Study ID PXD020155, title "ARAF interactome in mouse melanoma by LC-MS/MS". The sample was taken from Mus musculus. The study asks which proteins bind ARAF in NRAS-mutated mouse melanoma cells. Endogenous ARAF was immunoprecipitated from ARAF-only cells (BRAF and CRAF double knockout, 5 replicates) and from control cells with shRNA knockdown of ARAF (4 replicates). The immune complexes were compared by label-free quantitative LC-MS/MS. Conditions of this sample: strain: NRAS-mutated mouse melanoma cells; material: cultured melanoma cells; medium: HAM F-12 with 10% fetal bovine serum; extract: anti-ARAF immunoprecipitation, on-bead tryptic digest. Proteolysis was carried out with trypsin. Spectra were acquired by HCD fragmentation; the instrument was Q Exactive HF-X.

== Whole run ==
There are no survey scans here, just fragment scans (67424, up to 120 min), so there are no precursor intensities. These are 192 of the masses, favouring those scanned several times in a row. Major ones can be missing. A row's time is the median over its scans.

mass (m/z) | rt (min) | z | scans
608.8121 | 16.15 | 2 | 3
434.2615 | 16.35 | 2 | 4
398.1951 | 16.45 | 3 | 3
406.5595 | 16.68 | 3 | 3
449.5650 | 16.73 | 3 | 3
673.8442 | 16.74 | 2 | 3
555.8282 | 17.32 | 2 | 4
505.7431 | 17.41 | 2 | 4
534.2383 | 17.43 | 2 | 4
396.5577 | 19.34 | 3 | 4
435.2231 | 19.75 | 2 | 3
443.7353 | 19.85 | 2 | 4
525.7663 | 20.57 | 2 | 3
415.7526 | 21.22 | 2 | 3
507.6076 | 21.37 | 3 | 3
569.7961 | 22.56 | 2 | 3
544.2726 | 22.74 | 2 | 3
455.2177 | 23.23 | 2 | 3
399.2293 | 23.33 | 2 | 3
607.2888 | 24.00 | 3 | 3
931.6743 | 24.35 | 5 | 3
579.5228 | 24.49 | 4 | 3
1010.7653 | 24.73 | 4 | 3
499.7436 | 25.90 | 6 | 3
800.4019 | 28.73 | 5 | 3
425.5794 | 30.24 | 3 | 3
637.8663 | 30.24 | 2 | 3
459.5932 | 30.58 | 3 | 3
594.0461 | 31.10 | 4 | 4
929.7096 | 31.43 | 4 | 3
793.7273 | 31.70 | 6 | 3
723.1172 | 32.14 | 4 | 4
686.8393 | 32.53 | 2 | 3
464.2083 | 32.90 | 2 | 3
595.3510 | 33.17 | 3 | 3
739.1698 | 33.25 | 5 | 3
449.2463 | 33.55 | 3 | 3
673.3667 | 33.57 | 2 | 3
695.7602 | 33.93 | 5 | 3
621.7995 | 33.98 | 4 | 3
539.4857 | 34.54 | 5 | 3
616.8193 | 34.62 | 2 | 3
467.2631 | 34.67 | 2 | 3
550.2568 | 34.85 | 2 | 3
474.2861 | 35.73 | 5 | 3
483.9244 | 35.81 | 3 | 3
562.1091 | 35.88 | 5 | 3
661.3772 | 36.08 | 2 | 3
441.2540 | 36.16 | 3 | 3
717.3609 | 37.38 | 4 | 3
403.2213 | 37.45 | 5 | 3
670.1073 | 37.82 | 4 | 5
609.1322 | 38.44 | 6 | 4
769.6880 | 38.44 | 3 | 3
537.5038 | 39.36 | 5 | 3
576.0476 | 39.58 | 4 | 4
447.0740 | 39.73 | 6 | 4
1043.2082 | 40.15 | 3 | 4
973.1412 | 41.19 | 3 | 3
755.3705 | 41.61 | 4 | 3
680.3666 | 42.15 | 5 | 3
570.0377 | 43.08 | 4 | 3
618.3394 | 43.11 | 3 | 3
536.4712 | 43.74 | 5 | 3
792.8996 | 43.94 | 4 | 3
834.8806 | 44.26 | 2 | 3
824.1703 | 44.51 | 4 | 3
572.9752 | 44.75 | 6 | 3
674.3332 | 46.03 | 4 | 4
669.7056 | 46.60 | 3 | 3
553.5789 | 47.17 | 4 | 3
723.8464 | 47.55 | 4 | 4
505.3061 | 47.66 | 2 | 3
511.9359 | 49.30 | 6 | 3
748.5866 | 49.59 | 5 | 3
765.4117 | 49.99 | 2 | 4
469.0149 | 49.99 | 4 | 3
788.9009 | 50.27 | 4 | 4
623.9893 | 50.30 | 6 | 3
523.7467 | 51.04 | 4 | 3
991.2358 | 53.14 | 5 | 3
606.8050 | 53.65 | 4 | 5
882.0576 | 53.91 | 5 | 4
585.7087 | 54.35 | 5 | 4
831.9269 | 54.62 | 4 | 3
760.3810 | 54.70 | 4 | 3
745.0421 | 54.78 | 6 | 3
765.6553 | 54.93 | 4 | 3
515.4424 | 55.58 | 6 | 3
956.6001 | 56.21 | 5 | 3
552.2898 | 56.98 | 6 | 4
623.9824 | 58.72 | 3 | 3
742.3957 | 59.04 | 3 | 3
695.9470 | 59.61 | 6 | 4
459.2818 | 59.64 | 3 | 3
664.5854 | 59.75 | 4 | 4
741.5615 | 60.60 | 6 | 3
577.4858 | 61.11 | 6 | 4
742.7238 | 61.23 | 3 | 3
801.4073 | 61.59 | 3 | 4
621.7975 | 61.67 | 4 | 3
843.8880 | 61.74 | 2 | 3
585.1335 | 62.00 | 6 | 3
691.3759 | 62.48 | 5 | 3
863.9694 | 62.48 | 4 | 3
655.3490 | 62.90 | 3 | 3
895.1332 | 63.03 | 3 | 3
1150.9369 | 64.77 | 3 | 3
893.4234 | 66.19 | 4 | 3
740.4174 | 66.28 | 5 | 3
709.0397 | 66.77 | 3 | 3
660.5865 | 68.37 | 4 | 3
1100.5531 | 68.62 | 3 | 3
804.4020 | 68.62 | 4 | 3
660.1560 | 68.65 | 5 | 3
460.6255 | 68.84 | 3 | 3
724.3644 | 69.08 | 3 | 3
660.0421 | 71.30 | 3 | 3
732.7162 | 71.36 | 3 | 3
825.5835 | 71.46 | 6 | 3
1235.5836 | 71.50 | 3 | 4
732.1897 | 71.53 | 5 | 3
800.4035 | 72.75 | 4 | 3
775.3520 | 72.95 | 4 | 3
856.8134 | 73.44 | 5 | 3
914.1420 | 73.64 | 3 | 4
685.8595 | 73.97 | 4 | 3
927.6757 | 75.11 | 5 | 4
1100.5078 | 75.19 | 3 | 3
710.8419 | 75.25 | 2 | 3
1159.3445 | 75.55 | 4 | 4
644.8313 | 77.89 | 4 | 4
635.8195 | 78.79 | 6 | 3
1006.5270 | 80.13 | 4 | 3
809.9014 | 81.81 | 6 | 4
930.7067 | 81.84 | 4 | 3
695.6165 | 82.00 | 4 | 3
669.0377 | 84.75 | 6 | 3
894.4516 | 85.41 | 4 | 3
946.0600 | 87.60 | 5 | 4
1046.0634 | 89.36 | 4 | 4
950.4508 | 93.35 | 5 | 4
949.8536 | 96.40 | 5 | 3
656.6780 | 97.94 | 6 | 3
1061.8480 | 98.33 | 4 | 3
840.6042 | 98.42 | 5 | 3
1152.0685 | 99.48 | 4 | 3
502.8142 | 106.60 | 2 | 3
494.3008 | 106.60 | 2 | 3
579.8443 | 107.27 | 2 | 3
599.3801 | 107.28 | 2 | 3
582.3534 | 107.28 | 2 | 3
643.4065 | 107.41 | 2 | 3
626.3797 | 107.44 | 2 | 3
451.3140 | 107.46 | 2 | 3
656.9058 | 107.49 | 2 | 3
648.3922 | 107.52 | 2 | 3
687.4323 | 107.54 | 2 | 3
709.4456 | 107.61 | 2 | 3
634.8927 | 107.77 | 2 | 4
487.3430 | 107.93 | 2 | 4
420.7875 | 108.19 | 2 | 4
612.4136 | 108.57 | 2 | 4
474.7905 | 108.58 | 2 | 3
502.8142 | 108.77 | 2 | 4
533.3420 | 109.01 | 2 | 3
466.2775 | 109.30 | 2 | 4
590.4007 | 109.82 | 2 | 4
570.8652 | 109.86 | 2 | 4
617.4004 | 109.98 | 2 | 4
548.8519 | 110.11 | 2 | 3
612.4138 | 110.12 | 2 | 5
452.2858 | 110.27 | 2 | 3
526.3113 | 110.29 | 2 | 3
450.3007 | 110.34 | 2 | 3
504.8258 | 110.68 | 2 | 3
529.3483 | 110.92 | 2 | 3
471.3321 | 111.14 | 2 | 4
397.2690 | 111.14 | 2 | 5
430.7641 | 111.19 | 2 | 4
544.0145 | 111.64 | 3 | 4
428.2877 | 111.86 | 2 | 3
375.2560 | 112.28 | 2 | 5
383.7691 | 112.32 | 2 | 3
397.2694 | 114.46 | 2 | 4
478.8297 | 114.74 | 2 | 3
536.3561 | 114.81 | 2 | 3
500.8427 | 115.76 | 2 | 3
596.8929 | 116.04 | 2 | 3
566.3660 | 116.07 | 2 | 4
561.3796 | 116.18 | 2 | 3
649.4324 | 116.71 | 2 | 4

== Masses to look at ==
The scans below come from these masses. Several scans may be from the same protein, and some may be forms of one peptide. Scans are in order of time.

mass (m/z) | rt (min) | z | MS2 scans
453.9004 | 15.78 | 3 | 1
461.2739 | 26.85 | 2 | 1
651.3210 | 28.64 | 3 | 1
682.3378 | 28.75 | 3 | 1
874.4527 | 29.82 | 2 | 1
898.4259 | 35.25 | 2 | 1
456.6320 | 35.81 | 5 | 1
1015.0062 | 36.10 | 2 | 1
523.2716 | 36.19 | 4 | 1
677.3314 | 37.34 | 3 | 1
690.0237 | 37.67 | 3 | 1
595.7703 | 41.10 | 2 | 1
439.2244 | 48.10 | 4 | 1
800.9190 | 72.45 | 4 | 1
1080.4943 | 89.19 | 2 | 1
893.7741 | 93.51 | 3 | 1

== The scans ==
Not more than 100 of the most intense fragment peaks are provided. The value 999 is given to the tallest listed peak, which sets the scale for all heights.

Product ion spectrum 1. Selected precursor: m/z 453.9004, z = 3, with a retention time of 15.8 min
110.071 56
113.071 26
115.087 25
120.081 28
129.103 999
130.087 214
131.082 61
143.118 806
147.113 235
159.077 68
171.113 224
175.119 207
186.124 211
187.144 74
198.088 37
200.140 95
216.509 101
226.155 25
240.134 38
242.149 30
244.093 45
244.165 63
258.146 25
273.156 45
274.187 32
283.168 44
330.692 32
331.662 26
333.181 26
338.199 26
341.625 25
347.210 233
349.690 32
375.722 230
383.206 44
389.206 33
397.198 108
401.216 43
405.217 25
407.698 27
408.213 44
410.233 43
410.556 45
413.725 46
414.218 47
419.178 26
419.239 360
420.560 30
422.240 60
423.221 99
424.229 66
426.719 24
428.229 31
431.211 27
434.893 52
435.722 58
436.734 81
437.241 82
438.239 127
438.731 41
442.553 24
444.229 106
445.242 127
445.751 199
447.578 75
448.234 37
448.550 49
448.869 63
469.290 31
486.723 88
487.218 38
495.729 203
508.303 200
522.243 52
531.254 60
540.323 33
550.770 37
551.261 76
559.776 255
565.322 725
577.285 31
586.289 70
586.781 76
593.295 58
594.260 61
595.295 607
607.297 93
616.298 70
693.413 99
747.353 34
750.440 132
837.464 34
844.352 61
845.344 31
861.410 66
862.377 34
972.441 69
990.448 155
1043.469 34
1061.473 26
Top candidate: GLAKENEREGEK (prob. 99%)
Protein: Protein phosphatase 1 regulatory subunit 12A (Ppp1r12a, Q9DBR7)
Fragment ions: y1 = 147.11; y3 = 333.18; y6 = 747.35; y7 = 861.41; y7++ = 431.21; y8 = 990.45; y8++ = 495.73; y9++ = 559.78; y10++ = 595.30; y10+++ = 397.20; y11+++ = 434.89; b2 = 171.11; b3 = 242.15; b11++ = 607.30; y1-H2O = 129.10; y1-NH3 = 130.09; y2-H2O = 258.15; y8-H2O = 972.44; y8-H2O++ = 486.72; y8-NH3++ = 487.22; y9-H2O++ = 550.77; y9-NH3++ = 551.26; y10-H2O++ = 586.29; y10-NH3++ = 586.78; a2 = 143.12

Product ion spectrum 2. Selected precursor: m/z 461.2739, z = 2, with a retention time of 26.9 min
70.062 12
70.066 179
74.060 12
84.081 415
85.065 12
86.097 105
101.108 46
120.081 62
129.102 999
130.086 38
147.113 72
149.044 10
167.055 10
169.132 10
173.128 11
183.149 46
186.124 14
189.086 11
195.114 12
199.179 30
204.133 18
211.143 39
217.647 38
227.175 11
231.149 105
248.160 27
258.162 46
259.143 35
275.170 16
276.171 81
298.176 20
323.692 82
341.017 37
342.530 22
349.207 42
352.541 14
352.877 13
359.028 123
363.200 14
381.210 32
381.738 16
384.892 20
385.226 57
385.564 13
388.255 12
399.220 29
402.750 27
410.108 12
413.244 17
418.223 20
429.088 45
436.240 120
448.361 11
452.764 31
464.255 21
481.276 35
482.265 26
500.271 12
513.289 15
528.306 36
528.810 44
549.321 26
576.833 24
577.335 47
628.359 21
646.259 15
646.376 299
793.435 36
Top candidate: KFPISTTK (prob. 99%)
Protein: Protein phosphatase 1 regulatory subunit 12A (Ppp1r12a, Q9DBR7)
Fragment ions: y1 = 147.11; y2 = 248.16; y3 = 349.21; y4 = 436.24; y5 = 549.32; y6 = 646.38; y6++ = 323.69; y7 = 793.44; b2 = 276.17; y1-H2O = 129.10; y1-NH3 = 130.09; y4-H2O = 418.22; y6-H2O = 628.36; b2-H2O = 258.16; b2-NH3 = 259.14; a1 = 101.11; parent-NH3++ = 452.76; internal PIS = 298.18; internal PIST = 399.22; internal PISTT = 500.27; imm P = 70.07; imm T = 74.06; imm K-NH3 = 84.08; imm L/I = 86.10; imm F = 120.08

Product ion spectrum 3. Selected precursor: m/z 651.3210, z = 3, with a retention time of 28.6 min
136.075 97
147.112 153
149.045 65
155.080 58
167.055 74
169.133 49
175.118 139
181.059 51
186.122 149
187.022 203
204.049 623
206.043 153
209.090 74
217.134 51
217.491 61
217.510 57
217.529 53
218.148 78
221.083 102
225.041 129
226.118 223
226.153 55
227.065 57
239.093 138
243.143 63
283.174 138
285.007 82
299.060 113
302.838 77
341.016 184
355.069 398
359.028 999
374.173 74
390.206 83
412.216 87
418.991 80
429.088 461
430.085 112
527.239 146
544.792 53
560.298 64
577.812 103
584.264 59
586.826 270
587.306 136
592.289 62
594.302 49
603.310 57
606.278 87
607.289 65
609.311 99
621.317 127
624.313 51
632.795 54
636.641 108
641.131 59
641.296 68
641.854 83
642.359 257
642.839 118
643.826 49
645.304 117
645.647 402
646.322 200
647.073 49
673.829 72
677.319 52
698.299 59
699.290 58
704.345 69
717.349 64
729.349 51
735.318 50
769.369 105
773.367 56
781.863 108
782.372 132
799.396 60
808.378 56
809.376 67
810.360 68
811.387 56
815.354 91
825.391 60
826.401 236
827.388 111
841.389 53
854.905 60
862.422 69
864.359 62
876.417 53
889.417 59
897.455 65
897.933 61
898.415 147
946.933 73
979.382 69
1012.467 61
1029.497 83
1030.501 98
Top candidate: RSYLTPVRDEESESQR (prob. 99%)
Protein: Protein phosphatase 1 regulatory subunit 12A (Ppp1r12a, Q9DBR7)
Fragment ions: y1 = 175.12; y3 = 390.21; y5 = 606.28; y6 = 735.32; y7 = 864.36; y8 = 979.38; y13++ = 773.37; y14++ = 854.91; y15++ = 898.42; b5 = 621.32; b9++ = 544.79; b10++ = 609.31; b11++ = 673.83; b12++ = 717.35; b13++ = 781.86; b14++ = 825.39; b15++ = 889.42; b5-H2O = 603.31; parent-H2O+++ = 645.30; parent-NH3+++ = 645.65; imm Y = 136.08

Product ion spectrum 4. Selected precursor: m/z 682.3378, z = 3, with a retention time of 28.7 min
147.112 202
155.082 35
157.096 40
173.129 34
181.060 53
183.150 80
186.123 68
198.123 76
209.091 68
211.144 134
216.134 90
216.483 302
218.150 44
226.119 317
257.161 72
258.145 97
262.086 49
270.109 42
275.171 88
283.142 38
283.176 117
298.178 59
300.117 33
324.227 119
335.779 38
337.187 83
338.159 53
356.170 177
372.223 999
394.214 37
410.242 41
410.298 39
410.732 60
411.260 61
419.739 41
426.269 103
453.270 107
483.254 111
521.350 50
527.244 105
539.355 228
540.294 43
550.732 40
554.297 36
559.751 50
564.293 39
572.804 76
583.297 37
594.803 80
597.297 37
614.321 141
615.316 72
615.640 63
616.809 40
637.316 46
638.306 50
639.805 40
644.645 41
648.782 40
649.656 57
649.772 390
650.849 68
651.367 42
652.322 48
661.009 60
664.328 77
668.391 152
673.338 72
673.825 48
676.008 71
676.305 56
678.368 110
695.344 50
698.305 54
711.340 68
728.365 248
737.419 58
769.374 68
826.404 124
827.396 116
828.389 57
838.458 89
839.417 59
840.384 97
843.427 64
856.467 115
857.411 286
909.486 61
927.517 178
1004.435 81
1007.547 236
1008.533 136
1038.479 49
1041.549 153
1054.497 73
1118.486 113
Top candidate: KSPLIESTANM(ox)ENNQPQK (prob. 99%)
Protein: Protein phosphatase 1 regulatory subunit 12A (Ppp1r12a, Q9DBR7)
Fragment ions: y1 = 147.11; y2 = 275.17; y3 = 372.22; y5 = 614.32; y6 = 728.37; y7 = 857.41; y8 = 1004.44; y9 = 1118.49; y9++ = 559.75; b2 = 216.13; b3++ = 157.10; b4 = 426.27; b5 = 539.36; b6 = 668.39; b8 = 856.47; b9 = 927.52; b10 = 1041.55; b11++ = 594.80; y2-H2O = 257.16; y2-NH3 = 258.15; y4-NH3 = 483.25; y5-NH3 = 597.30; y6-NH3 = 711.34; y6-NH3++ = 356.17; y7-NH3 = 840.38; b2-H2O = 198.12; b5-H2O = 521.35; b6-NH3 = 651.37; b7-H2O = 737.42; b8-H2O = 838.46; b8-H2O++ = 419.74; b9-H2O = 909.49; b15-H2O++ = 828.39; internal PL-CO = 183.15; internal PL = 211.14; internal QP = 226.12; internal NM(ox) = 262.09; internal SPL = 298.18; internal PLI = 324.23; internal SPLI = 411.26; internal PLIE = 453.27

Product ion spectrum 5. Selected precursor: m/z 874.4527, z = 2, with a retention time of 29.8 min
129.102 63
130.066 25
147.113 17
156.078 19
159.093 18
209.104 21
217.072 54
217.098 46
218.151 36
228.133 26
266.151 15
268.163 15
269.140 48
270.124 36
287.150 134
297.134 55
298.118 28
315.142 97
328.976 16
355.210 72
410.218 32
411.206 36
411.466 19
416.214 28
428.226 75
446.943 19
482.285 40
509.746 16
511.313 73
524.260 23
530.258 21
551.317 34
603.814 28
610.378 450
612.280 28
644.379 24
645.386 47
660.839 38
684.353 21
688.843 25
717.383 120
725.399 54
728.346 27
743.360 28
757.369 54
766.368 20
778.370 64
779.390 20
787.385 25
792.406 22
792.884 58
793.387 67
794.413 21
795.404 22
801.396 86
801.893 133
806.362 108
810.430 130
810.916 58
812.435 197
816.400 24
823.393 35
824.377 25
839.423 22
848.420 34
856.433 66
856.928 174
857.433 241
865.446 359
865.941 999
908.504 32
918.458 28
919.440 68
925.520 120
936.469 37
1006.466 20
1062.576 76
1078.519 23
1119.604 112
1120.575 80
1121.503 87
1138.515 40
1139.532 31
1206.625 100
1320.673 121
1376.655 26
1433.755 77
Top candidate: QWLNSGHISDVRHAK (prob. 99%)
Protein: Protein phosphatase 1 regulatory subunit 12A (Ppp1r12a, Q9DBR7)
Fragment ions: y1 = 147.11; y2 = 218.15; y3 = 355.21; y4 = 511.31; y5 = 610.38; y6 = 725.40; y7 = 812.44; y8 = 925.52; y9 = 1062.58; y10 = 1119.60; y11 = 1206.63; y11++ = 603.81; y12 = 1320.67; y12++ = 660.84; y13 = 1433.76; y13++ = 717.38; y14++ = 810.43; b2 = 315.14; b3 = 428.23; b7 = 823.39; b8 = 936.47; b10 = 1138.52; b14++ = 801.40; y1-H2O = 129.10; y7-H2O = 794.41; y7-NH3 = 795.40; y8-NH3 = 908.50; b2-H2O = 297.13; b2-NH3 = 298.12; b3-H2O = 410.22; b3-NH3 = 411.21; b4-H2O = 524.26; b5-NH3 = 612.28; b7-NH3 = 806.36; b8-H2O = 918.46; b8-NH3 = 919.44; b9-NH3 = 1006.47; b10-NH3 = 1121.50; b12-NH3 = 1376.66; b12-NH3++ = 688.84; b13-NH3++ = 757.37; b14-H2O++ = 792.41; b14-NH3++ = 792.88; a2 = 287.15; parent-H2O++ = 865.45; parent-NH3++ = 865.94; internal HA = 209.10; internal LN = 228.13; imm W = 159.09; b14-NH3++ isotope = 793.39; b14++ isotope = 801.89

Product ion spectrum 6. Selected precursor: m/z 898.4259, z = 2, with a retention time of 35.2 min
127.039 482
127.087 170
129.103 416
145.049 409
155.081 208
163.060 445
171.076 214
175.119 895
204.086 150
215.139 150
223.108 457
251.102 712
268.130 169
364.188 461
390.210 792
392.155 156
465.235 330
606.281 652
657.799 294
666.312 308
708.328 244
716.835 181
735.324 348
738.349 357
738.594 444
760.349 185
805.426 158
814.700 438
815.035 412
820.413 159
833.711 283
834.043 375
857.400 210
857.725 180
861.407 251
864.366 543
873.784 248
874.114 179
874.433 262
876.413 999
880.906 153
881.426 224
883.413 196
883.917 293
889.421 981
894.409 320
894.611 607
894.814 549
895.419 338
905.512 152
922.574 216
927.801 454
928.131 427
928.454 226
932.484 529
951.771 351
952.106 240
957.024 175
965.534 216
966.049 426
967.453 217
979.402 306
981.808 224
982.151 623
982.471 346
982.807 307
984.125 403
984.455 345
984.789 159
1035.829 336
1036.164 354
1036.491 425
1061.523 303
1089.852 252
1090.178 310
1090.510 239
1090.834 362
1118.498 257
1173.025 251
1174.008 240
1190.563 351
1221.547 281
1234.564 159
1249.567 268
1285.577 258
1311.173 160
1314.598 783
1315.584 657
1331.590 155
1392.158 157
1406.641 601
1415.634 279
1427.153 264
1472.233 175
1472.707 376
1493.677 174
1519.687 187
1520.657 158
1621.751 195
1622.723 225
Relative to scan 3, the neutral mass is about 156.10 Da lighter. Recurring here: scan 3's y1, y3, y5, y6, y7 and y8.
Top candidate: SYLTPVRDEESESQR (prob. 99%)
Protein: Protein phosphatase 1 regulatory subunit 12A (Ppp1r12a, Q9DBR7)
Fragment ions: y1 = 175.12; y3 = 390.21; y5 = 606.28; y6 = 735.32; y7 = 864.37; y8 = 979.40; y10 = 1234.56; y11++ = 666.31; y12++ = 716.84; b2 = 251.10; b3 = 364.19; b4 = 465.24; b8 = 932.48; b9 = 1061.52; b10 = 1190.56; b12 = 1406.64; b13 = 1493.68; b14 = 1621.75; y11-NH3 = 1314.60; y11-NH3++ = 657.80; y12-NH3 = 1415.63; y12-NH3++ = 708.33; a2 = 223.11; parent-H2O++ = 889.42

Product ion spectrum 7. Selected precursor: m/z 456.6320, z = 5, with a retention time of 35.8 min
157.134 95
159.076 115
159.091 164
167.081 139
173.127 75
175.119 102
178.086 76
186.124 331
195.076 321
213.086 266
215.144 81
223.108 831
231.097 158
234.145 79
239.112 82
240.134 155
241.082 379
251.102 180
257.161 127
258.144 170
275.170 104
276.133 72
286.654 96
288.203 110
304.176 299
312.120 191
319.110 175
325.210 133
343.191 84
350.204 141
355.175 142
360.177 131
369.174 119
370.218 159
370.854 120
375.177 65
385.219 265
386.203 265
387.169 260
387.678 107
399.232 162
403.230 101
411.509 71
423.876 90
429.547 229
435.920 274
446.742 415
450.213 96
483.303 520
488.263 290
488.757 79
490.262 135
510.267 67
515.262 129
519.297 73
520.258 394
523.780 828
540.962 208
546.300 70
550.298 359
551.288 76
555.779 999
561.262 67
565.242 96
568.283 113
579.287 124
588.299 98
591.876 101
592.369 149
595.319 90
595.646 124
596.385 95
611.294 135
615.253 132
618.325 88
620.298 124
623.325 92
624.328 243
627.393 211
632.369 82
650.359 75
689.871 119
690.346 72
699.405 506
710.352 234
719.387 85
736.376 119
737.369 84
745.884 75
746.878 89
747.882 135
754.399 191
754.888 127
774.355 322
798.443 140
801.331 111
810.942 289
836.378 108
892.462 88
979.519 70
Top candidate: SASYSYLEDRKPYSSRLEK (prob. 90%)
Protein: Protein phosphatase 1 regulatory subunit 12A (Ppp1r12a, Q9DBR7)
Fragment ions: y5 = 632.37; y8 = 979.52; y8++ = 490.26; y11++ = 689.87; y12++ = 754.40; y13++ = 810.94; y13+++ = 540.96; y14++ = 892.46; y14+++ = 595.32; y15+++ = 624.33; b2 = 159.08; y2-H2O = 258.14; y12-NH3++ = 745.88; b12-H2O++ = 690.35
Apparently also in the isolation window: RVNILSDM(ox)HLR (3+), giving y1 = 175.12; y2 = 288.20; b3 = 370.22; b4 = 483.30; b5 = 596.39; y6 = 774.36; b7 = 798.44

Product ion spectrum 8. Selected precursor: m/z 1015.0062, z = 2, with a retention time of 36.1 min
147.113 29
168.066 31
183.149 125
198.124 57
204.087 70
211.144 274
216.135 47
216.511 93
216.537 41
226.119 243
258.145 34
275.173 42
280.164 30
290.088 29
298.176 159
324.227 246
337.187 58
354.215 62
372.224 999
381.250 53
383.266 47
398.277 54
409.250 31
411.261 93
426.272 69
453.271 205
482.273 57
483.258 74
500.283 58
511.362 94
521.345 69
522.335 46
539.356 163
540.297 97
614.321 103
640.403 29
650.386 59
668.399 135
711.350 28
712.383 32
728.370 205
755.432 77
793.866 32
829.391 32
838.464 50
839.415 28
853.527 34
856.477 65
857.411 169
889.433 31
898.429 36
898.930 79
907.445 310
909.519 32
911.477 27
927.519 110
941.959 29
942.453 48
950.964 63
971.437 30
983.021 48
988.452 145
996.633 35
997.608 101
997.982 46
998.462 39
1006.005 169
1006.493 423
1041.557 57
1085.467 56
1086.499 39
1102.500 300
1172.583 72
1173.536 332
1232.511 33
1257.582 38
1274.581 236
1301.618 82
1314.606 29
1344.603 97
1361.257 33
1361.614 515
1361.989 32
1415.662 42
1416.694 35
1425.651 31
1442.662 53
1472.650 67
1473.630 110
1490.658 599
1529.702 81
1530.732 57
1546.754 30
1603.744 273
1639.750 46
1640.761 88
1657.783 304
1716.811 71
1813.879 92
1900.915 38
Against scan 4, the neutral mass is about 15.99 Da lighter. Shared peaks include that scan's b9, b10, y1, y2, y3, y5, y6 and y7. Shifted by that mass: that scan's y8 to 988.45, y9 to 1102.50.
Top candidate: KSPLIESTANMENNQPQK (prob. 99%)
Protein: Protein phosphatase 1 regulatory subunit 12A (Ppp1r12a, Q9DBR7)
Fragment ions: y1 = 147.11; y2 = 275.17; y3 = 372.22; y4 = 500.28; y5 = 614.32; y6 = 728.37; y7 = 857.41; y8 = 988.45; y9 = 1102.50; y10 = 1173.54; y11 = 1274.58; y12 = 1361.61; y13 = 1490.66; y14 = 1603.74; y15 = 1716.81; y16 = 1813.88; y16++ = 907.45; y17 = 1900.92; y17++ = 950.96; b2 = 216.14; b4 = 426.27; b5 = 539.36; b6 = 668.40; b7 = 755.43; b8 = 856.48; b9 = 927.52; b10 = 1041.56; b15 = 1657.78; b15++ = 829.39; b17++ = 941.96; y2-NH3 = 258.15; y3-H2O = 354.22; y4-H2O = 482.27; y4-NH3 = 483.26; y6-NH3 = 711.35; y8-NH3 = 971.44; y9-NH3 = 1085.47; y12-NH3 = 1344.60; y13-H2O = 1472.65; y13-NH3 = 1473.63; y14-NH3++ = 793.87; y16-H2O++ = 898.43; y16-NH3++ = 898.93; y17-NH3++ = 942.45; b2-H2O = 198.12; b4-NH3 = 409.25; b5-H2O = 521.35; b5-NH3 = 522.34; b6-H2O = 650.39; b8-H2O = 838.46; b9-H2O = 909.52; b15-NH3 = 1640.76; a4 = 398.28; a5 = 511.36; a6 = 640.40; parent-H2O++ = 1006.01; parent-NH3++ = 1006.49; internal PL-CO = 183.15; internal PL = 211.14; internal QP = 226.12; internal SPL-H2O = 280.16; internal SPL = 298.18; internal PLI = 324.23; internal SPLI = 411.26; internal PLIE = 453.27

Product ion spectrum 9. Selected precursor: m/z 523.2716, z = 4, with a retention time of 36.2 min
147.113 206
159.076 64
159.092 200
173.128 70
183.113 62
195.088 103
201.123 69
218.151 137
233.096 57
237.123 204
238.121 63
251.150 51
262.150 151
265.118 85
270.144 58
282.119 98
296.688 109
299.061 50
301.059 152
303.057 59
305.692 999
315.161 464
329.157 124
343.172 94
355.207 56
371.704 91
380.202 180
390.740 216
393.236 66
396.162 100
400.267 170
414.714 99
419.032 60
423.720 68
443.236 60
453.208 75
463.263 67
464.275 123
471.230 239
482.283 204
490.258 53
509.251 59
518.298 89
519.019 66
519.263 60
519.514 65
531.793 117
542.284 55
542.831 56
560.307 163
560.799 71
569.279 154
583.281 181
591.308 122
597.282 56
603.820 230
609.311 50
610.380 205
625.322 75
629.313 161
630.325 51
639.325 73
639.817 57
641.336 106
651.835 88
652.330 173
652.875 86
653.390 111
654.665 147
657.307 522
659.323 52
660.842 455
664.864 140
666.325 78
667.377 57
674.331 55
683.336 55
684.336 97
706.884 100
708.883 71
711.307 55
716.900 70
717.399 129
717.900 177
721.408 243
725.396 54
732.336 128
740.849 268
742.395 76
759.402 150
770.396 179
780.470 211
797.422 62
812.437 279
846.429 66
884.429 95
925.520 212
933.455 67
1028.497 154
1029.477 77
Relative to scan 5, this peptide measures about 342.17 Da heavier. The peaks in common include that scan's y2, y3, y5, y6, y7, y8, y11++ and y12++. Moved by the same mass: scan 5's b2 to 657.31 (b5 here), b3 to 770.40 (b6 here).
Top candidate: DARQWLNSGHISDVRHAK (prob. 99%)
Protein: Protein phosphatase 1 regulatory subunit 12A (Ppp1r12a, Q9DBR7)
Fragment ions: y1 = 147.11; y2 = 218.15; y3 = 355.21; y5 = 610.38; y5++ = 305.69; y6 = 725.40; y7 = 812.44; y8 = 925.52; y8++ = 463.26; y9++ = 531.79; y10++ = 560.31; y11++ = 603.82; y12++ = 660.84; b3 = 343.17; b4 = 471.23; b5 = 657.31; b5++ = 329.16; b6 = 770.40; b7 = 884.43; b9 = 1028.50; b10++ = 583.28; b11++ = 639.82; b12++ = 683.34; b13++ = 740.85; y2-NH3 = 201.12; y12-H2O++ = 651.84; y12-NH3++ = 652.33; y13-NH3++ = 708.88; b12-H2O++ = 674.33; b13-NH3++ = 732.34; a2 = 159.08; a4 = 443.24; a5 = 629.31; a6 = 742.40; parent-NH3++++ = 519.02; internal GH = 195.09; internal HI = 251.15; internal SGH = 282.12; internal VRH = 393.24; internal NSGH = 396.16; internal HISD = 453.21; internal VRHA = 464.28; internal ARQW = 542.28; imm W = 159.09

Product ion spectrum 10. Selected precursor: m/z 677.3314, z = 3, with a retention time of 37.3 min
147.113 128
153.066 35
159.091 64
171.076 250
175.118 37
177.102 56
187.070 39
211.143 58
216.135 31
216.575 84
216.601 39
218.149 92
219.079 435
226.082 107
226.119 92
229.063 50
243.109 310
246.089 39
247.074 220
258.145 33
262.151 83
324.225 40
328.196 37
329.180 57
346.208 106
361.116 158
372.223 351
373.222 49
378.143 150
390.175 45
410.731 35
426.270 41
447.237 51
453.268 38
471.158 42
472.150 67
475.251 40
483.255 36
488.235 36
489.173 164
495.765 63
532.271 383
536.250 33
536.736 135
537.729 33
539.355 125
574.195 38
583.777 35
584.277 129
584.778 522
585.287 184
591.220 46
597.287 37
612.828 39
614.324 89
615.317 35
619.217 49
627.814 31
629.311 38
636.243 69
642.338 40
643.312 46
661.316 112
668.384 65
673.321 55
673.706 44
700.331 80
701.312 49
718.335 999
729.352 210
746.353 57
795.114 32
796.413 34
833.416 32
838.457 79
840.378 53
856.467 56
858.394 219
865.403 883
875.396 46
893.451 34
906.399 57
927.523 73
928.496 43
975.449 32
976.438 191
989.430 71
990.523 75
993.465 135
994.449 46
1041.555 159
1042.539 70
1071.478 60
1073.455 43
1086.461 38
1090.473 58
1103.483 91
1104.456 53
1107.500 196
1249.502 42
Relative to scan 8, this peptide measures about 0.97 Da heavier. Shared peaks include that scan's b4, b5, b8, b9, b10, y1, y3 and y5. Shifted by that mass: scan 8's y6 to 729.35, y7 to 858.39, y8 to 989.43, y9 to 1103.48.
Top candidate: KSPLIESTANMEN(deam)NQPQK (prob. 90%) or KSPLIESTANMENN(deam)QPQK (prob. 5%)
Protein: Protein phosphatase 1 regulatory subunit 12A (Ppp1r12a, Q9DBR7)
Fragment ions (top candidate): y1 = 147.11; y3 = 372.22; y5 = 614.32; y6 = 729.35; y7 = 858.39; y8 = 989.43; y9 = 1103.48; b2 = 216.14; b4 = 426.27; b5 = 539.36; b8 = 856.47; b9 = 927.52; b10 = 1041.56; y2-NH3 = 258.15; y4-NH3 = 483.26; y7-H2O = 840.38; y9-NH3 = 1086.46; b8-H2O = 838.46; b13-NH3++ = 700.33

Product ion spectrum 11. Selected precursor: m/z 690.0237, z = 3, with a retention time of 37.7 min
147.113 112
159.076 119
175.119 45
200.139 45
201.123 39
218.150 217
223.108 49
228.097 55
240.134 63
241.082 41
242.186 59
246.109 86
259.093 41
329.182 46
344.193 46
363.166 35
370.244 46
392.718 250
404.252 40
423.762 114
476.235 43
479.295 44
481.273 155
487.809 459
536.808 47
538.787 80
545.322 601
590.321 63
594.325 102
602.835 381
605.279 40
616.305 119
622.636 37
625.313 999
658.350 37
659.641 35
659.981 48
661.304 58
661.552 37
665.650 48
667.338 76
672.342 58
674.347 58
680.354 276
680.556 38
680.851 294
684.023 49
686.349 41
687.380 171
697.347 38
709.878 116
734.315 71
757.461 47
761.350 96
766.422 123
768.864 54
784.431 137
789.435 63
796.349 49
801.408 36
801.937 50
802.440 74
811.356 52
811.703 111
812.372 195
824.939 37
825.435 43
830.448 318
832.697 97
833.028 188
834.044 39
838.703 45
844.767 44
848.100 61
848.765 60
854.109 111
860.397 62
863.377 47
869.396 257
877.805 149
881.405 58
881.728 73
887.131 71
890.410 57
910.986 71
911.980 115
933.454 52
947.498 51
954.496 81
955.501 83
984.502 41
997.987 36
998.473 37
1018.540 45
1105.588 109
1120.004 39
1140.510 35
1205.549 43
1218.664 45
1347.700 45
Top candidate: TGSYGALAEISASKEAQKEK (prob. 99%)
Protein: Protein phosphatase 1 regulatory subunit 12A (Ppp1r12a, Q9DBR7)
Fragment ions: y1 = 147.11; y3 = 404.25; y8 = 947.50; y9 = 1018.54; y10 = 1105.59; y11 = 1218.66; y12 = 1347.70; y12++ = 674.35; y13++ = 709.88; y14++ = 766.42; y15++ = 801.94; y16++ = 830.45; y17++ = 911.98; y18++ = 955.50; b2 = 159.08; b3 = 246.11; b3-H2O = 228.10; parent-H2O+++ = 684.02; y15++ isotope = 802.44

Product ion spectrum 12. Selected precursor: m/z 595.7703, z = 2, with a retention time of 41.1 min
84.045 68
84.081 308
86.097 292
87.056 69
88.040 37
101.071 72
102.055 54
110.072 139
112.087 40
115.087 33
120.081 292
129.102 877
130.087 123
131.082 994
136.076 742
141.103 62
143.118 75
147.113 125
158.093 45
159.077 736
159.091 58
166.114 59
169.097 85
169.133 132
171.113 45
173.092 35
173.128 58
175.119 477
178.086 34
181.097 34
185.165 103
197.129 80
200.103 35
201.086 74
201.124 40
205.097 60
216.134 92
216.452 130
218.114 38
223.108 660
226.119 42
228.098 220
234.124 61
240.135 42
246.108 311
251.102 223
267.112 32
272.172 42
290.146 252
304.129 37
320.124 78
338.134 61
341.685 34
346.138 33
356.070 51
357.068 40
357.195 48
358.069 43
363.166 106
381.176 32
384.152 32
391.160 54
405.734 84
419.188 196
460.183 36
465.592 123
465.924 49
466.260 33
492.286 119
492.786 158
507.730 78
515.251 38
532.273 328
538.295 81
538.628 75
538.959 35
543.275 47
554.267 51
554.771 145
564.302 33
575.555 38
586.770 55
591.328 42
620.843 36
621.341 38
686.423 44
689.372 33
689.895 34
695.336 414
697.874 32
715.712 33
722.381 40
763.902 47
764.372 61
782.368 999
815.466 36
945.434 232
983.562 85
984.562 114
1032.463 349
Top candidate: SASYSYLEDR (prob. 99%)
Protein: Protein phosphatase 1 regulatory subunit 12A (Ppp1r12a, Q9DBR7)
Fragment ions: y1 = 175.12; y2 = 290.15; y3 = 419.19; y4 = 532.27; y5 = 695.34; y6 = 782.37; y7 = 945.43; y8 = 1032.46; b2 = 159.08; b3 = 246.11; y1-NH3 = 158.09; y4-NH3 = 515.25; y8-H2O++ = 507.73; b3-H2O = 228.10; b4-H2O = 391.16; a2 = 131.08; a3 = 218.11; parent-H2O++ = 586.77; internal SY-CO = 223.11; internal SY = 251.10; internal SYS-H2O = 320.12; internal SYS = 338.13; imm E-H2O = 84.05; imm L/I = 86.10; imm D = 88.04; imm E = 102.06; imm R-NH3 = 112.09; imm Y = 136.08

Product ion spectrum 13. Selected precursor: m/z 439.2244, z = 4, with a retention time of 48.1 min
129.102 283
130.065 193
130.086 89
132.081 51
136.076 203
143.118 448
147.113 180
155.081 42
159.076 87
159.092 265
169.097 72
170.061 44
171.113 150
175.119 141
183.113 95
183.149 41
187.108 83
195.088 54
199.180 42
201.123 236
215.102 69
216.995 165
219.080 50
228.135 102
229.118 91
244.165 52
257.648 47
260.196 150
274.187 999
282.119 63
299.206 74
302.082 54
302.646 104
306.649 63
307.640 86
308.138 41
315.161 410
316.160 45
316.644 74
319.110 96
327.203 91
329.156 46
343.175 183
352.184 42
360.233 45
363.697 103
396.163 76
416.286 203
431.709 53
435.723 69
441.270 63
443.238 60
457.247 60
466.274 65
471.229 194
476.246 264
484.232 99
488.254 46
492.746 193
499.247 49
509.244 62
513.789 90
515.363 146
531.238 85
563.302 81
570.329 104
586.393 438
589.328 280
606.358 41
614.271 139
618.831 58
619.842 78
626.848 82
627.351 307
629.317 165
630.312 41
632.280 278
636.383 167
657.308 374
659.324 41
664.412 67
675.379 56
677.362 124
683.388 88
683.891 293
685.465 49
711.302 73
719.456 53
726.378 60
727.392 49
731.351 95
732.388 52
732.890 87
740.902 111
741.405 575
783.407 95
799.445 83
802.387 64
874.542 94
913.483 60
Relative to scan 9, this peptide measures about 336.19 Da lighter. The peaks in common include that scan's b3, b4, b5 and b5++. Moved by the same mass, divided by the ion's charge: scan 9's y5 to 274.19 (y2 here), y7 to 476.25 (y4 here), y8 to 589.33 (y5 here), y9++ to 363.70 (y6++ here), y11++ to 435.72 (y8++ here).
Top candidate: DARQWLNSGHISDVR (prob. 99%)
Protein: Protein phosphatase 1 regulatory subunit 12A (Ppp1r12a, Q9DBR7)
Fragment ions: y1 = 175.12; y2 = 274.19; y4 = 476.25; y5 = 589.33; y6 = 726.38; y6++ = 363.70; y7 = 783.41; y8++ = 435.72; y9++ = 492.75; b3 = 343.18; b4 = 471.23; b5 = 657.31; b5++ = 329.16; y9-NH3++ = 484.23; a2 = 159.08; a5 = 629.32; internal SGH = 282.12; internal NSGH = 396.16; imm W = 159.09

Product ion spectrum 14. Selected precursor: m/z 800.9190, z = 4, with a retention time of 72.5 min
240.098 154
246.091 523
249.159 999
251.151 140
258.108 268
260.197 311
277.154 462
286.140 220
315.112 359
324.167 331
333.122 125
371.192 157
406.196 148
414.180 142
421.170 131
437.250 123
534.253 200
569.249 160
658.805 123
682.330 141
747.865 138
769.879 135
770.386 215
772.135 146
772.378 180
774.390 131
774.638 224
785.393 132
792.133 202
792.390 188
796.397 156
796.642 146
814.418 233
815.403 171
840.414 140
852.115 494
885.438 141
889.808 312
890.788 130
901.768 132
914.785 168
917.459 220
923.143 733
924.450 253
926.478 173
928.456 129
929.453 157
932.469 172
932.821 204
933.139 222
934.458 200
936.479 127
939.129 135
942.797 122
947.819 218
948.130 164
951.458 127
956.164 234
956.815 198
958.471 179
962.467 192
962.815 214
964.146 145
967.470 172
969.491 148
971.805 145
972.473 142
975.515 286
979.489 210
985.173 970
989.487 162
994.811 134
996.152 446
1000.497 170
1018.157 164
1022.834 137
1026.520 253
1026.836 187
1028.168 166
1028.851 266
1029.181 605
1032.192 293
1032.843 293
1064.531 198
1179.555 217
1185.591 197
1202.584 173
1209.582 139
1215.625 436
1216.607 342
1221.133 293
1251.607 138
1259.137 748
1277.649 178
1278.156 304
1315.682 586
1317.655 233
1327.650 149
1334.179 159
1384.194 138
Top candidate: LYEQILAENEKLKAQLHDTNMELTDLK (prob. 90%)
Protein: Protein phosphatase 1 regulatory subunit 12A (Ppp1r12a, Q9DBR7)
Fragment ions: y2 = 260.20; y9 = 1064.53; y10 = 1179.56; y11++ = 658.81; y20++ = 1185.59; y21++ = 1221.13; y21+++ = 814.42; y22++ = 1277.65; y22+++ = 852.12; y23++ = 1334.18; y23+++ = 889.81; y25+++ = 975.52; b2 = 277.15; b3 = 406.20; b4 = 534.25; b24+++ = 942.80; y13-H2O++ = 770.39; y16-H2O++ = 926.48; a2 = 249.16; internal EQI = 371.19; internal YEQ = 421.17; y22++ isotope = 1278.16

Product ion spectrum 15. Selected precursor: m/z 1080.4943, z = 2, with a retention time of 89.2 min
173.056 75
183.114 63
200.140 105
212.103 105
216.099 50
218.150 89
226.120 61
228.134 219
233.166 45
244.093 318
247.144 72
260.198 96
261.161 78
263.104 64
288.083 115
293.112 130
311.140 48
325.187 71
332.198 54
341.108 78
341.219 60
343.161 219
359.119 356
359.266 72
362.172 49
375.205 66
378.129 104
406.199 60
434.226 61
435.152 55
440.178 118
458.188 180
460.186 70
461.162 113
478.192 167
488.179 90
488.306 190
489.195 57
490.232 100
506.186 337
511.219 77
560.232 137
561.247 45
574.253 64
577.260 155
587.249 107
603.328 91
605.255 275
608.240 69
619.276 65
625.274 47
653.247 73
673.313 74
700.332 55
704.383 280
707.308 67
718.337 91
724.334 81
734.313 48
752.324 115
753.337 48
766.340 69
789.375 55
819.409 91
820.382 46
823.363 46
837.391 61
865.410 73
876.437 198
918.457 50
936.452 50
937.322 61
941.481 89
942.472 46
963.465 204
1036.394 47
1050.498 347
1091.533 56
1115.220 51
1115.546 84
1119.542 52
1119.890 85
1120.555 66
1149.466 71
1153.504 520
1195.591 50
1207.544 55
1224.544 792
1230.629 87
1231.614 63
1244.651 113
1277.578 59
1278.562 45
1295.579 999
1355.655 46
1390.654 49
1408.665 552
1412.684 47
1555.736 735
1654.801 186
Top candidate: FDDGAVFLAACSSGDTDEVLK (prob. 99%)
Protein: Protein phosphatase 1 regulatory subunit 12A (Ppp1r12a, Q9DBR7)
Fragment ions: y2 = 260.20; y3 = 359.27; y4 = 488.31; y5 = 603.33; y6 = 704.38; y7 = 819.41; y8 = 876.44; y9 = 963.47; y10 = 1050.50; y11 = 1153.50; y11++ = 577.26; y12 = 1224.54; y13 = 1295.58; y14 = 1408.67; y15 = 1555.74; y16 = 1654.80; b2 = 263.10; b3 = 378.13; b4 = 435.15; b5 = 506.19; b6 = 605.26; b7 = 752.32; b8 = 865.41; b9 = 936.45; y13-H2O = 1277.58; y13-NH3 = 1278.56; y14-H2O = 1390.65; b5-H2O = 488.18; b6-H2O = 587.25; b7-H2O = 734.31; a5 = 478.19; a7 = 724.33; internal DG = 173.06; internal GAV = 228.13; internal FL-CO = 233.17; internal DGA = 244.09; internal VF = 247.14; internal FL = 261.16; internal DDG = 288.08; internal FLA = 332.20; internal DGAV = 343.16; internal DDGA = 359.12; internal GAVF = 375.21

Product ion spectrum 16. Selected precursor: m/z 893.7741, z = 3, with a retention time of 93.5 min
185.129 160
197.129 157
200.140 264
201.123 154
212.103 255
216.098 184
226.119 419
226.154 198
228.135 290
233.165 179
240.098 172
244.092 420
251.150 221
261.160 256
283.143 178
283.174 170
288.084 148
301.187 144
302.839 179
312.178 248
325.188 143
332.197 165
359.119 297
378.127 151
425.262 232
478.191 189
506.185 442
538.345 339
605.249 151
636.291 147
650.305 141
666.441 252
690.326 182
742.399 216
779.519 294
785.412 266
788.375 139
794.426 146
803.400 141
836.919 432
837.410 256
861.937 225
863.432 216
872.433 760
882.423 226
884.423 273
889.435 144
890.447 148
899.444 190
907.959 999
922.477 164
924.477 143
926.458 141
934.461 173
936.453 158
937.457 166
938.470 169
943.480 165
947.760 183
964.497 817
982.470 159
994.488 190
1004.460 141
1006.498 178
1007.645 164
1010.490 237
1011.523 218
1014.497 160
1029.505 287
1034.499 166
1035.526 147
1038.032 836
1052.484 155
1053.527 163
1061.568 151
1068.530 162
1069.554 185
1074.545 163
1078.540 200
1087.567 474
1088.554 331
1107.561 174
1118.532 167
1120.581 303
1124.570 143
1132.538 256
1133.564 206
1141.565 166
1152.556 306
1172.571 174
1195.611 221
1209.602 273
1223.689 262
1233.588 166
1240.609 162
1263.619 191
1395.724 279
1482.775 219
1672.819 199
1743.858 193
Compared with scan 15, the neutral mass is about 519.33 Da heavier. Recurring here: scan 15's b3, b5, b6 and b9. Shifted by that mass: that scan's y2 to 779.52 (y6 here), y4 to 1007.65 (y8 here), y6 to 1223.69 (y10 here), y9 to 1482.78 (y13 here), y11 to 1672.82 (y15 here).
Top candidate: FDDGAVFLAACSSGDTDEVLKLLHR (prob. 99%)
Protein: Protein phosphatase 1 regulatory subunit 12A (Ppp1r12a, Q9DBR7)
Fragment ions: y2 = 312.18; y3 = 425.26; y4 = 538.35; y5 = 666.44; y6 = 779.52; y8 = 1007.65; y10 = 1223.69; y13 = 1482.78; y14++ = 785.41; y15 = 1672.82; y15++ = 836.92; y16 = 1743.86; y16++ = 872.43; y17++ = 907.96; y18++ = 964.50; y19++ = 1038.03; y20++ = 1087.57; b3 = 378.13; b5 = 506.19; b6 = 605.25; b9 = 936.45; y4-NH3++ = 261.16; y16-H2O++ = 863.43; y17-NH3++ = 899.44; y19-NH3++ = 1029.51; a5 = 478.19; internal GAV = 228.14; internal DGA = 244.09; internal DDG = 288.08; internal FLA = 332.20; internal DDGA = 359.12; b9 isotope = 937.46

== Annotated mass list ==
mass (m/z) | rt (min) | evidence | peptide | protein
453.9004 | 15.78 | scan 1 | GLAKENEREGEK | Ppp1r12a
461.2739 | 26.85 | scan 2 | KFPISTTK | Ppp1r12a
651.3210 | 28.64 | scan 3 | RSYLTPVRDEESESQR | Ppp1r12a
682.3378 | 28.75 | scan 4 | KSPLIESTANM(ox)ENNQPQK | Ppp1r12a
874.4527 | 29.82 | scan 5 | QWLNSGHISDVRHAK | Ppp1r12a
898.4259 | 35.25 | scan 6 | SYLTPVRDEESESQR | Ppp1r12a
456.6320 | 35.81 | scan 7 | SASYSYLEDRKPYSSRLEK | Ppp1r12a
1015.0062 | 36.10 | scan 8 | KSPLIESTANMENNQPQK | Ppp1r12a
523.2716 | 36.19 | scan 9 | DARQWLNSGHISDVRHAK | Ppp1r12a
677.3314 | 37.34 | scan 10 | KSPLIESTANMEN(deam)NQPQK (site uncertain) | Ppp1r12a
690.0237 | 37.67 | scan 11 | TGSYGALAEISASKEAQKEK | Ppp1r12a
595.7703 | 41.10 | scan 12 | SASYSYLEDR | Ppp1r12a
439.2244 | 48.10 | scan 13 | DARQWLNSGHISDVR | Ppp1r12a
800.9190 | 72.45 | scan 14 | LYEQILAENEKLKAQLHDTNMELTDLK | Ppp1r12a
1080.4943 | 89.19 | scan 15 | FDDGAVFLAACSSGDTDEVLK | Ppp1r12a
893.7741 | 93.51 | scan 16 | FDDGAVFLAACSSGDTDEVLKLLHR | Ppp1r12a

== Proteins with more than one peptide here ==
- Scans 1, 2, 3, 4, 5, 6, 7, 8, 9, 10, 11, 12, 13, 14, 15 and 16: 14 peptides of Protein phosphatase 1 regulatory subunit 12A (Ppp1r12a, Q9DBR7). These scans cover residues 38-62, 180-197, 298-315, 413-420, 443-462, 665-680, 812-823, 907-925 and 934-960 of its 1029 residues.